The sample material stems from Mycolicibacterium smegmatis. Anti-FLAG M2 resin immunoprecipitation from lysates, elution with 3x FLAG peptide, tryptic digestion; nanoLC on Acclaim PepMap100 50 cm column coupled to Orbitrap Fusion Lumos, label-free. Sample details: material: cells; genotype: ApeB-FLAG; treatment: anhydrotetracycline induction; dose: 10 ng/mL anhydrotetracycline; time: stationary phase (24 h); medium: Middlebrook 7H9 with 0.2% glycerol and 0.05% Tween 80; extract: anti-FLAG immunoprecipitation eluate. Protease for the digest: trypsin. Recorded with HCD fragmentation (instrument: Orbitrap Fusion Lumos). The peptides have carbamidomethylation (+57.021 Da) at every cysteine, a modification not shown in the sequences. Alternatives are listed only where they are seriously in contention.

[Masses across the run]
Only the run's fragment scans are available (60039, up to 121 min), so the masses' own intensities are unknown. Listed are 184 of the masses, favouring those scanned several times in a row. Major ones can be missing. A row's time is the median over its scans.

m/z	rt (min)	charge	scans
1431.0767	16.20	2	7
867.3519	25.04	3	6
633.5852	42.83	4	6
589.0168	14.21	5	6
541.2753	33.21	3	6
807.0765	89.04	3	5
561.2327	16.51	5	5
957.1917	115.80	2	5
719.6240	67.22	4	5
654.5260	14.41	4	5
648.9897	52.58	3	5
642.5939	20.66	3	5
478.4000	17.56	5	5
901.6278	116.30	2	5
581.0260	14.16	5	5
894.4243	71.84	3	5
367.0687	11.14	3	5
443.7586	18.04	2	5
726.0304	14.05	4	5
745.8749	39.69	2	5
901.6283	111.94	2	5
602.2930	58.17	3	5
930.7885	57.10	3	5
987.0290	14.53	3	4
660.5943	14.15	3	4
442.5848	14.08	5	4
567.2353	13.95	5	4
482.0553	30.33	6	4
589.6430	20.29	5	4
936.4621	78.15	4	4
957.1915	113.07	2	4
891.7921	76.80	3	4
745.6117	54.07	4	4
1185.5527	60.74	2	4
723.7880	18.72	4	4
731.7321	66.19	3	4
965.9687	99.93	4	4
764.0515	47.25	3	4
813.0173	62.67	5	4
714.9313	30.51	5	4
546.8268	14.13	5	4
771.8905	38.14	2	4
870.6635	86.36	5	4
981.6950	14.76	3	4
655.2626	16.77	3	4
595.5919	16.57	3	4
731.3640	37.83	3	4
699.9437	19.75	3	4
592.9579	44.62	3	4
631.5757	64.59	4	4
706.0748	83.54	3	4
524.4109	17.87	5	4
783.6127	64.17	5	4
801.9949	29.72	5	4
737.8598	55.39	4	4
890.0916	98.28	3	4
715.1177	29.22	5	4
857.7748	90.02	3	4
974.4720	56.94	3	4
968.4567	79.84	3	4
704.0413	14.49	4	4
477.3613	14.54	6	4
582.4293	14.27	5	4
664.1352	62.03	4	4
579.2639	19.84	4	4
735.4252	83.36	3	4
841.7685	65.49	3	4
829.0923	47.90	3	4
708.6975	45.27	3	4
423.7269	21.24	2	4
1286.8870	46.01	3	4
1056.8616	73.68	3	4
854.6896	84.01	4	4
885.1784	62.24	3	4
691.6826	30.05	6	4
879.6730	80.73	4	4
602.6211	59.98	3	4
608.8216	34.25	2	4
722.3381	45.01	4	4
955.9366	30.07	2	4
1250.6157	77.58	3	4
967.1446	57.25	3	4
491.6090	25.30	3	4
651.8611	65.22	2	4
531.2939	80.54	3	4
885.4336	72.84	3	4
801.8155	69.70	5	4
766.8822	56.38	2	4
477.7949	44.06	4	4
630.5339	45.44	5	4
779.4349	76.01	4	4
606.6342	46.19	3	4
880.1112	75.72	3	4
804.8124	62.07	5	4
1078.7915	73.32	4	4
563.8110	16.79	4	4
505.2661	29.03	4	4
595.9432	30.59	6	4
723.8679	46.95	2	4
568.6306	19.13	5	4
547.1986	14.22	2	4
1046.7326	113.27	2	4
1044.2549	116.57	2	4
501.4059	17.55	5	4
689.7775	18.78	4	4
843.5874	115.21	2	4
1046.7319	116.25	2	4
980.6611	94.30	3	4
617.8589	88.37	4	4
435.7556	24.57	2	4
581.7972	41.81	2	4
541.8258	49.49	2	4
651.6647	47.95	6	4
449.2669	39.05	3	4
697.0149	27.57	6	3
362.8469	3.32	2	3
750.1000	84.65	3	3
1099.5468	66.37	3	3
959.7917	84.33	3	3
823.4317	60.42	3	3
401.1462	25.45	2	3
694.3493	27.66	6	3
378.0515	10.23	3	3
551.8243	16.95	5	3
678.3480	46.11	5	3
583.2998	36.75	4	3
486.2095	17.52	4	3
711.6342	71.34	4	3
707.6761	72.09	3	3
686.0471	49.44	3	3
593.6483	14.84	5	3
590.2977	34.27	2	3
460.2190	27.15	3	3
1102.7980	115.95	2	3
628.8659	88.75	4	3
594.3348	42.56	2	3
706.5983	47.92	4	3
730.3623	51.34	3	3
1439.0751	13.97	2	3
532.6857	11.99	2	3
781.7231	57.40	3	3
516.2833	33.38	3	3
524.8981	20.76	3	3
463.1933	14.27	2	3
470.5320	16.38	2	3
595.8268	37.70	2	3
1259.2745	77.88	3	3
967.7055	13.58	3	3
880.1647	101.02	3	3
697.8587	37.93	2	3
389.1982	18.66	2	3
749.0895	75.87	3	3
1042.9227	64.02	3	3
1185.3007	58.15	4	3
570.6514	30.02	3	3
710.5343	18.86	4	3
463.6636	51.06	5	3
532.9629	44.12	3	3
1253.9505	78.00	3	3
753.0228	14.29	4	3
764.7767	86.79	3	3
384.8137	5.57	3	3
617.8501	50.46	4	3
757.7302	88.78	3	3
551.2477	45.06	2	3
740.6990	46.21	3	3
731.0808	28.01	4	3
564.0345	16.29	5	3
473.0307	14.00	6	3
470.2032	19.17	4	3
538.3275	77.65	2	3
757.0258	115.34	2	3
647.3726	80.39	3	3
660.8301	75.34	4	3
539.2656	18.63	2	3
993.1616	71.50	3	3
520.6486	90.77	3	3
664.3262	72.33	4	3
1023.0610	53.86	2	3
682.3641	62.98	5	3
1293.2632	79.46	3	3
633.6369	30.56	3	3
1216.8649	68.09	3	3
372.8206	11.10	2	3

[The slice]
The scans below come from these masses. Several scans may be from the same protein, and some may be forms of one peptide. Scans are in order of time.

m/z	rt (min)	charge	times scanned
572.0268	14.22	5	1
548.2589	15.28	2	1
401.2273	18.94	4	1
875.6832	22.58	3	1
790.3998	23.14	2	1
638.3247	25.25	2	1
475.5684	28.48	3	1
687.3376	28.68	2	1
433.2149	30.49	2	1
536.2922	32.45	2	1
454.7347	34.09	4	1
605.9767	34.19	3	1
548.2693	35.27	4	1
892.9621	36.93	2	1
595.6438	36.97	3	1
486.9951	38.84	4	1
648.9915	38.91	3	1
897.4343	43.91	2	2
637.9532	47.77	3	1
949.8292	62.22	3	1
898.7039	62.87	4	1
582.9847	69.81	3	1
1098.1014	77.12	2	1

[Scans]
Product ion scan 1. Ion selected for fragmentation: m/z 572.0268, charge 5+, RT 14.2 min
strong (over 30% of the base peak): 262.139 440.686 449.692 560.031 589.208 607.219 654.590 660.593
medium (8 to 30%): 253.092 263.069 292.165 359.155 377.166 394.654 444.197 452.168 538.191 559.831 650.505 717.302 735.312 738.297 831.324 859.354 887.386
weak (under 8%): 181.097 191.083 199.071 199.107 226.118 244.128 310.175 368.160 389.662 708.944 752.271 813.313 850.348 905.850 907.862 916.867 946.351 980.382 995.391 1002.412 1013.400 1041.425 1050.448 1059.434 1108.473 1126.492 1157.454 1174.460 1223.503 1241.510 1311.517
What it could be: unassigned

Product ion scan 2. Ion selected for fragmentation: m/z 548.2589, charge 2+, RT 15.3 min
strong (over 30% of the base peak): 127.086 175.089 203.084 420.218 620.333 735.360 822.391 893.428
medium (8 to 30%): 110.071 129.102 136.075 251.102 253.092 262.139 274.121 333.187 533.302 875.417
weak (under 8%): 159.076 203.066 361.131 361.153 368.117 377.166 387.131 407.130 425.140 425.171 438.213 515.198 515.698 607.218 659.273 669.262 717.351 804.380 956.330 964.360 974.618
What it could be:
1. AMASDSISSAR, probability 99%
Assignments:
333.187,y3
420.218,y4
533.302,y5
620.333,y6
735.360,y7
822.391,y8
893.428,y9
203.084,b2
274.121,b3
361.153,b4
717.351,y7-H2O
804.380,y8-H2O
875.417,y9-H2O
438.213,y9-H2O++
175.089,a2
159.076,int. AS
203.066,int. SD
361.131,int. ASDS

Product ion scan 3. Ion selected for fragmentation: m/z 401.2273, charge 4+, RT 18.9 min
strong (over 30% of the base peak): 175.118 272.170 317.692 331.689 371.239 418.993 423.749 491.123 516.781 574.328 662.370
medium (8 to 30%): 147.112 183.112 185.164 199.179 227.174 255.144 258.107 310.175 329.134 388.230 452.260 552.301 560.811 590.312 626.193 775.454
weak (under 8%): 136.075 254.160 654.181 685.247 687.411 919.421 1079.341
What it could be:
1. ATRVPHIAGEAQVPR, probability 99%
Assignments:
175.118,y1
272.170,y2
371.239,y3
662.370,b6
331.689,b6++
775.454,b7
388.230,b7++
423.749,b8++
452.260,b9++
516.781,b10++
552.301,b11++
254.160,y2-H2O
255.144,y2-NH3
258.107,int. AGE

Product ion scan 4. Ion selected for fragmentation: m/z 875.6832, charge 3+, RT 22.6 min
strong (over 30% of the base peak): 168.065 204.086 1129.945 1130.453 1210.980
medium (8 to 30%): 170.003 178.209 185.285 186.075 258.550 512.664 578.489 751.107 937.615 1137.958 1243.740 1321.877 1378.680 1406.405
What it could be: none found

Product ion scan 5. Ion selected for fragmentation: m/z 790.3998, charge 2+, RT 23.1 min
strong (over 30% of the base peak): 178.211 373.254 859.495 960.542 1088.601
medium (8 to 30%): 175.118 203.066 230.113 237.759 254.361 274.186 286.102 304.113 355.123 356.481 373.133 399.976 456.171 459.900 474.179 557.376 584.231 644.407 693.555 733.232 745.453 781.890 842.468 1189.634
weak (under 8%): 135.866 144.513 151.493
What it could be:
1. SDTSTQTNTSAIVVR, probability 99%
Assignments:
175.118,y1
274.186,y2
373.254,y3
557.376,y5
644.407,y6
745.453,y7
859.495,y8
960.542,y9
1088.601,y10
203.066,b2
304.113,b3
842.468,y8-NH3
286.102,b3-H2O
373.133,b4-H2O
474.179,b5-H2O
781.890,precursor-NH3++
230.113,int. TQ

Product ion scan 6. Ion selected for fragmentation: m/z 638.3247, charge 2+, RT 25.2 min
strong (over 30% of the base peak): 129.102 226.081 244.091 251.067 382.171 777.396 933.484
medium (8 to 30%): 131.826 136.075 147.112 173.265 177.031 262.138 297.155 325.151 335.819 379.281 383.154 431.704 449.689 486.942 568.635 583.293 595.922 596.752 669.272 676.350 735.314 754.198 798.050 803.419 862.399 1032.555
What it could be:
1. ENVGVTEISAEK, probability 90%
Assignments:
147.112,y1
676.350,y6
777.396,y7
933.484,y9
1032.555,y10
244.091,b2
129.102,y1-H2O
226.081,b2-H2O
325.151,b3-H2O
382.171,b4-H2O
383.154,b4-NH3

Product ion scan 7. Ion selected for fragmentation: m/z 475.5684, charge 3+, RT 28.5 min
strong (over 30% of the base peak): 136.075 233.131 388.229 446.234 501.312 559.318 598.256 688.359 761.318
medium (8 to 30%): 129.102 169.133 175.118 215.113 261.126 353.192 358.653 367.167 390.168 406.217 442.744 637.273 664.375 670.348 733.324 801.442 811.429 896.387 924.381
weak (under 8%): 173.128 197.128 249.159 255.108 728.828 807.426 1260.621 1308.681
What it could be:
1. DRPDNYYIGVGR, probability 90%
Assignments:
175.118,y1
388.229,y4
501.312,y5
664.375,y6
598.256,b5
761.318,b6
924.381,b7
215.113,y2-NH3
255.108,b2-NH3
733.324,a6
896.387,a7
136.075,immonium Y

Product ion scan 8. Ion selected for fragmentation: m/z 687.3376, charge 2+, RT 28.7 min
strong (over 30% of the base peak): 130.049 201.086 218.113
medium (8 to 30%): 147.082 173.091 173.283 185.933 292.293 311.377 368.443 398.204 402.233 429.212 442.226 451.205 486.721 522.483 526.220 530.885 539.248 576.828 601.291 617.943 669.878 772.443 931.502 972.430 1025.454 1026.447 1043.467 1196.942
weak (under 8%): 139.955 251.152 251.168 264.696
What it could be:
1. TATNNVNADAALAQ, probability 90%
Assignments:
218.113,y2
402.233,y4
173.091,b2
601.291,b6
972.430,b10
1043.467,b11
130.049,y1-NH3
201.086,y2-NH3
1025.454,b11-H2O
1026.447,b11-NH3

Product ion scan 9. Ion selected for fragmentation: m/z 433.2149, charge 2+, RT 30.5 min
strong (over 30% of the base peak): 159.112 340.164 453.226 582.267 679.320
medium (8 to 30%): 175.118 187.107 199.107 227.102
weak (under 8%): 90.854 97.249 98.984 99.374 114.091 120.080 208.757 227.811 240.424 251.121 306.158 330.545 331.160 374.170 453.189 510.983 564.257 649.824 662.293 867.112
What it could be:
1. SVPEFMR, probability 99%
Assignments:
175.118,y1
306.158,y2
453.226,y3
582.267,y4
679.320,y5
340.164,y5++
187.107,b2
564.257,y4-H2O
662.293,y5-NH3
331.160,y5-H2O++
159.112,a2
199.107,int. PE-CO
227.102,int. PE
374.170,int. PEF
120.080,immonium F

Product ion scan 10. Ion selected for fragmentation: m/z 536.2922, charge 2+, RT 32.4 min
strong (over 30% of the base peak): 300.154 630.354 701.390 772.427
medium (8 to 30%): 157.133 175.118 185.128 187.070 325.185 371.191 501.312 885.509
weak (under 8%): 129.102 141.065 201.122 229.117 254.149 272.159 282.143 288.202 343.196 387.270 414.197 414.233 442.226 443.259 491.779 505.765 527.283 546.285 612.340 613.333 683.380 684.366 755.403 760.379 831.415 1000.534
What it could be:
1. ADLAAENVLR, probability 99%
Assignments:
175.118,y1
288.202,y2
387.270,y3
501.312,y4
630.354,y5
701.390,y6
772.427,y7
885.509,y8
443.259,y8++
1000.534,y9
187.070,b2
300.154,b3
371.191,b4
442.226,b5
612.340,y5-H2O
613.333,y5-NH3
683.380,y6-H2O
684.366,y6-NH3
755.403,y7-NH3
282.143,b3-H2O
272.159,a3
343.196,a4
414.233,a5
527.283,precursor-H2O++
157.133,int. LA-CO
185.128,int. LA
201.122,int. DL-CO
229.117,int. DL
414.197,int. AENV

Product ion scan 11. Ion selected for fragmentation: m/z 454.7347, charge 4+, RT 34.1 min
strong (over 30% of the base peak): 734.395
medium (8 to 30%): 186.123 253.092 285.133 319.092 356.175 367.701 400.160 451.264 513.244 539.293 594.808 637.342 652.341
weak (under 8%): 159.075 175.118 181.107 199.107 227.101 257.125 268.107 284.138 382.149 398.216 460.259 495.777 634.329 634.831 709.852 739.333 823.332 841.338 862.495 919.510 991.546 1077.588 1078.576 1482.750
What it could be:
1. IFHDPESAGKPWYLR, probability 99%
Assignments:
175.118,y1
451.264,y3
637.342,y4
734.395,y5
367.701,y5++
862.495,y6
919.510,y7
460.259,y7++
495.777,y8++
1077.588,y9
539.293,y9++
652.341,y11++
709.852,y12++
398.216,b3
513.244,b4
257.125,b4++
739.333,b6
594.808,y10-H2O++
159.075,int. SA
186.123,int. GK
199.107,int. PE-CO
227.101,int. PE
253.092,int. HD
284.138,int. PW
285.133,int. FH
400.160,int. FHD

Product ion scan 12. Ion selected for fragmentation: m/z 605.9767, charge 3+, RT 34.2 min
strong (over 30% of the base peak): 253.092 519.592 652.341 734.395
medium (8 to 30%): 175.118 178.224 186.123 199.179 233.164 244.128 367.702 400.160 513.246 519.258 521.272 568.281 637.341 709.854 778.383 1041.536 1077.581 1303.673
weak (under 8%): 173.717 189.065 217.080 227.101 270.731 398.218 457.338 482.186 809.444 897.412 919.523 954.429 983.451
The same neutral mass as scan 11, at another charge and at about the same time. Shared peaks include that scan's b4, y1, y4, y5, y5++, y9, y11++ and y12++.
What it could be:
1. IFHDPESAGKPWYLR, probability 99%
Assignments:
175.118,y1
637.341,y4
734.395,y5
367.702,y5++
1077.581,y9
1303.673,y11
652.341,y11++
709.854,y12++
778.383,y13++
519.258,y13+++
568.281,y14+++
398.218,b3
513.246,b4
897.412,b8
954.429,b9
233.164,a2
186.123,int. GK
217.080,int. ES
227.101,int. PE
253.092,int. HD
400.160,int. FHD
519.592,y13+++ 13C

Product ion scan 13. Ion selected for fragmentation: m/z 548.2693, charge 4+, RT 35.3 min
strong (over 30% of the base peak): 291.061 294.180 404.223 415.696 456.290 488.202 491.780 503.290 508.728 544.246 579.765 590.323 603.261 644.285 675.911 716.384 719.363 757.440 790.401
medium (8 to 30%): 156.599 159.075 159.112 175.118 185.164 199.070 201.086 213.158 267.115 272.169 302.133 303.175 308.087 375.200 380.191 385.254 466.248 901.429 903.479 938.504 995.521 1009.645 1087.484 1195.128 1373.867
What it could be:
1. HHEAQVQADAAELAESVTQR, probability 99%
Assignments:
175.118,y1
303.175,y2
404.223,y3
503.290,y4
590.323,y5
719.363,y6
790.401,y7
903.479,y8
603.261,b5
302.133,b5++
415.696,b7++
901.429,b8
508.728,b9++
1087.484,b10
544.246,b10++
579.765,b11++
644.285,b12++
201.086,int. EA

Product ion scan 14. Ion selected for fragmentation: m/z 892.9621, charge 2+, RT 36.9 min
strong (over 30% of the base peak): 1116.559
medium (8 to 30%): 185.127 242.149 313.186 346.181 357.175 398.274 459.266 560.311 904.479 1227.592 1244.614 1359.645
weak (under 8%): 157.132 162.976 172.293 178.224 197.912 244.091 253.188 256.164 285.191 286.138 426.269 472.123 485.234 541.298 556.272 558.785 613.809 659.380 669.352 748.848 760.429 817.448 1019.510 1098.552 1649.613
What it could be:
1. AIAGLDQPDSGTVTINGR, probability 99%
Assignments:
346.181,y3
459.266,y4
560.311,y5
659.380,y6
760.429,y7
817.448,y8
904.479,y9
1019.510,y10
1116.559,y11
558.785,y11++
1244.614,y12
1359.645,y13
185.127,b2
256.164,b3
313.186,b4
426.269,b5
541.298,b6
669.352,b7
1098.552,y11-H2O
1227.592,y12-NH3
613.809,y12-H2O++
157.132,a2
285.191,a4
398.274,a5
242.149,int. IAG
244.091,int. DQ
286.138,int. GLD
357.175,int. LDQ

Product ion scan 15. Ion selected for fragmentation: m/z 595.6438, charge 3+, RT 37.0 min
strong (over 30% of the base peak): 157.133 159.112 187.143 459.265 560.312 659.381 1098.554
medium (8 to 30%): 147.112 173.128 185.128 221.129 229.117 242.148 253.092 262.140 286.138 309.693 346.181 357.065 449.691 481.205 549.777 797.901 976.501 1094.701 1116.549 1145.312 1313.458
The same neutral mass as scan 14, at another charge and at about the same time. Recurring here: that scan's b2, y3, y4, y5, y6 and y11.
What it could be:
1. AIAGLDQPDSGTVTINGR, probability 90%
Assignments:
346.181,y3
459.265,y4
560.312,y5
659.381,y6
1116.549,y11
185.128,b2
1098.554,y11-H2O
549.777,y11-H2O++
157.133,a2
229.117,int. LD
242.148,int. IAG
286.138,int. GLD

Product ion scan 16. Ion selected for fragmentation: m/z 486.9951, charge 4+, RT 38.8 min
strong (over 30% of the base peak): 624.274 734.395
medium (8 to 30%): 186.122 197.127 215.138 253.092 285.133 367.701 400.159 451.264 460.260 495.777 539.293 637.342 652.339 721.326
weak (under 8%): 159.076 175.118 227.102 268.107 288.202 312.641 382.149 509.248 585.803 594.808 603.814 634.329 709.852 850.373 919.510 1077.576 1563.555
Against scan 11, the neutral mass is about 129.04 Da heavier. Recurring here: scan 11's y5++, y7, y7++, y8++, y9, y9++, y11++ and y12++.
What it could be:
1. EIFHDPESAGKPWYLR, probability 99%
Assignments:
175.118,y1
288.202,y2
451.264,y3
637.342,y4
734.395,y5
367.701,y5++
919.510,y7
460.260,y7++
495.777,y8++
1077.576,y9
539.293,y9++
603.814,y10++
652.339,y11++
709.852,y12++
594.808,y10-H2O++
509.248,b4-H2O
624.274,b5-H2O
312.641,b5-H2O++
721.326,b6-H2O
850.373,b7-H2O
215.138,a2
159.076,int. SA
186.122,int. GK
227.102,int. PE
253.092,int. HD
285.133,int. FH
400.159,int. FHD

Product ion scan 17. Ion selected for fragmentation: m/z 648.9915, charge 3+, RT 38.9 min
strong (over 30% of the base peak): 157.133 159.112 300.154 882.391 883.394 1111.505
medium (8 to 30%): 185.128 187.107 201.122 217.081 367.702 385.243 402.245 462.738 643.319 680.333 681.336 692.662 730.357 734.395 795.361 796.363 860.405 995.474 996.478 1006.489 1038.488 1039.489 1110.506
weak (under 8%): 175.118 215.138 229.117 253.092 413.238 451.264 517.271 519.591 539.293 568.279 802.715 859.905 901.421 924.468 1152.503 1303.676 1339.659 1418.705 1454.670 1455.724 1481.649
The same neutral mass as scan 16, at another charge and at about the same time. Shared peaks include scan 16's y1, y3, y5, y5++ and y9++.
What it could be:
1. EIFHDPESAGKPWYLR, probability 90%
Assignments:
175.118,y1
451.264,y3
734.395,y5
367.702,y5++
539.293,y9++
1303.676,y11
1418.705,y12
568.279,y14+++
215.138,a2
643.319,precursor-NH3+++
Likely interfering peptide: ALDISDYDQVR, charge 2, m/z 647.82; its peaks: b2 185.128, b3 300.154, y3 402.245, b4 413.238, y4 517.271, y5 680.333, y6 795.361, y7 882.391, y8 995.474, y9 1110.506

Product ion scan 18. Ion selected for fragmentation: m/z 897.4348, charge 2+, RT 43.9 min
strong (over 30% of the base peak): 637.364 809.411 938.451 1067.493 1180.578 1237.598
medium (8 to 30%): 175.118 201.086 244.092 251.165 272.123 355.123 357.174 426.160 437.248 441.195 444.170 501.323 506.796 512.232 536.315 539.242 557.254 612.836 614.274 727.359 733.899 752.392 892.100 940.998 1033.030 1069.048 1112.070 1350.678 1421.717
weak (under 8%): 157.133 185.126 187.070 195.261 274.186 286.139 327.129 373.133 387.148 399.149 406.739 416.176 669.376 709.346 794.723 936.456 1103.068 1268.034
What it could be:
1. GDAEALGLEEGDTVYVR, probability 99%
Assignments:
175.118,y1
274.186,y2
437.248,y3
536.315,y4
637.364,y5
752.392,y6
809.411,y7
938.451,y8
1067.493,y9
1180.578,y10
1237.598,y11
1350.678,y12
1421.717,y13
244.092,b3
373.133,b4
444.170,b5
557.254,b6
614.274,b7
727.359,b8
355.123,b4-H2O
426.160,b5-H2O
539.242,b6-H2O
709.346,b8-H2O
416.176,a5
157.133,int. AL-CO
185.126,int. AL
187.070,int. DA
201.086,int. AE
272.123,int. AEA
387.148,int. DAEA

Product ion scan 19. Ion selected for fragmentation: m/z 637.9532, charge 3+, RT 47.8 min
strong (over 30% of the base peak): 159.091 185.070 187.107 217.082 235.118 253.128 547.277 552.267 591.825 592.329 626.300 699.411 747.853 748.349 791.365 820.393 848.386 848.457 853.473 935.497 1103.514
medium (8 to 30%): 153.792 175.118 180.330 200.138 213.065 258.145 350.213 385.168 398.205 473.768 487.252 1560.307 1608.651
What it could be:
1. TDNSGWGDEFERLTER, probability 90%
Assignments:
175.118,y1
626.300,y10++
747.853,y12++
791.365,y13++
848.386,y14++
217.082,b2
159.091,immonium W
748.349,y12++ 13C

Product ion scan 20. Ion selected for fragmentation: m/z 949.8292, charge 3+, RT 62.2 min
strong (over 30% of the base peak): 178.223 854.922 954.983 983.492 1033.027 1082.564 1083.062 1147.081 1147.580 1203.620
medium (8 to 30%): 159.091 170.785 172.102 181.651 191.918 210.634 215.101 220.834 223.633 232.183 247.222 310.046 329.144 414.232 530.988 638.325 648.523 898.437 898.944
What it could be:
1. VDNLLEVVGLSGFQTRYPNQLSGGQR, probability 90%
Assignments:
638.325,y11++
854.922,y15++
898.437,y16++
954.983,y17++
983.492,y18++
1033.027,y19++
1082.564,y20++
1147.081,y21++
1203.620,y22++
215.101,b2
329.144,b3
898.944,y16++ 13C
1083.062,y20++ 13C
1147.580,y21++ 13C

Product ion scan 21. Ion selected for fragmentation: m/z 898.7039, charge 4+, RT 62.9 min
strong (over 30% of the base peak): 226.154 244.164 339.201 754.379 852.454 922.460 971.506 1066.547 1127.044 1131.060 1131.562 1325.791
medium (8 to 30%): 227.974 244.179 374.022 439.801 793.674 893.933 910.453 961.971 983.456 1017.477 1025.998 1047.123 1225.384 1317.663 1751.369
What it could be:
1. GRPLAEIDVDYTPLQLEDTFADEDERALTAVK selected as M+1, probability 60%
Assignments:
1317.663,y12
961.971,y17++
1025.998,y18++
1131.060,y20++
754.379,y20+++
852.454,b8
1066.547,b10
1017.477,y18-NH3++
339.201,int. PLQ
1131.562,y20++ 13C

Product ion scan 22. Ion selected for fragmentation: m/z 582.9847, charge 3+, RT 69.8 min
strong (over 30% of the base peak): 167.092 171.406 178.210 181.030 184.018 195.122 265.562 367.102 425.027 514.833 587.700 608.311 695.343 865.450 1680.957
What it could be:
1. VDNLLEVVGLSGFQTR, probability 60%
Assignments:
608.311,y5
695.343,y6
865.450,y8

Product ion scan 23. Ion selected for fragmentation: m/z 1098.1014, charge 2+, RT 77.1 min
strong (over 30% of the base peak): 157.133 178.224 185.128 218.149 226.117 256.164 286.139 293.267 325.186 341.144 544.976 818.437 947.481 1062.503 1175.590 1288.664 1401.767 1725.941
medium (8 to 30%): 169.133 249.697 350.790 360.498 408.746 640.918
What it could be:
1. ALAVDPQVLLLDEPFGALDAK, probability 99%
Assignments:
218.149,y2
818.437,y8
947.481,y9
1062.503,y10
1175.590,y11
1288.664,y12
1401.767,y13
1725.941,y16
185.128,b2
256.164,b3
157.133,a2
226.117,int. PQ
286.139,int. AVD
325.186,int. PQV
341.144,int. DPQ

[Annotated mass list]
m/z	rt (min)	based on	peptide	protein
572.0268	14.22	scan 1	unlabelled	-
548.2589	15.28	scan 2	AMASDSISSAR	Sodium:solute symporter (A0QYK4)
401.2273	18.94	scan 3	ATRVPHIAGEAQVPR	cysA
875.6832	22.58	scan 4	unlabelled	-
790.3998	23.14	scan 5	SDTSTQTNTSAIVVR	cysA
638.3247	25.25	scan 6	ENVGVTEISAEK	Conserved membrane protein (A0QR37)
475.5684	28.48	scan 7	DRPDNYYIGVGR	Sodium:solute symporter (A0QYK4)
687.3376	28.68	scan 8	TATNNVNADAALAQ	cysA
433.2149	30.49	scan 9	SVPEFMR	Sodium:solute symporter (A0QYK4)
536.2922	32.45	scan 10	ADLAAENVLR	Sodium:solute symporter (A0QYK4)
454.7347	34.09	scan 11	IFHDPESAGKPWYLR	Sodium:solute symporter (A0QYK4)
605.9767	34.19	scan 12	IFHDPESAGKPWYLR	Sodium:solute symporter (A0QYK4)
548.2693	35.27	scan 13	HHEAQVQADAAELAESVTQR	Conserved membrane protein (A0QR37)
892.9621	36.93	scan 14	AIAGLDQPDSGTVTINGR	cysA
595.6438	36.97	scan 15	AIAGLDQPDSGTVTINGR	cysA
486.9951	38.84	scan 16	EIFHDPESAGKPWYLR	Sodium:solute symporter (A0QYK4)
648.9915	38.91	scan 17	EIFHDPESAGKPWYLR	Sodium:solute symporter (A0QYK4)
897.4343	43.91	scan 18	GDAEALGLEEGDTVYVR	cysA
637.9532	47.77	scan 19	TDNSGWGDEFERLTER	Conserved membrane protein (A0QR37)
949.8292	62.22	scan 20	VDNLLEVVGLSGFQTRYPNQLSGGQR	cysA
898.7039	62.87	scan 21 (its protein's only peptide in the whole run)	GRPLAEIDVDYTPLQLEDTFADEDERALTAVK selected as M+1 (uncertain)	nrdB, if the peptide is right (rests on one peptide)
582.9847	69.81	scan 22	VDNLLEVVGLSGFQTR (uncertain)	cysA, if the peptide is right
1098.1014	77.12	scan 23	ALAVDPQVLLLDEPFGALDAK	cysA

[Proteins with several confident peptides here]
- Scans 2, 7, 9, 10, 11, 12, 16 and 17: 6 peptides of Sodium:solute symporter (MSMEG_3689, A0QYK4). These scans cover residues 11-20, 125-131, 293-303, 402-413 and 541-556 of its 576 residues.
- Scans 3, 5, 8, 14, 15, 18, 20 and 23: 7 peptides of Sulfate ABC transporter, ATP-binding protein (cysA, A0R0W4). These scans cover residues 2-16, 57-74, 123-148, 156-176 and 316-361 of its 361 residues. Scan 22 may belong here too.
- Scans 6, 13 and 19: 3 peptides of Conserved membrane protein (MSMEG_0973, A0QR37). These scans cover residues 143-162, 172-183 and 517-532 of its 549 residues.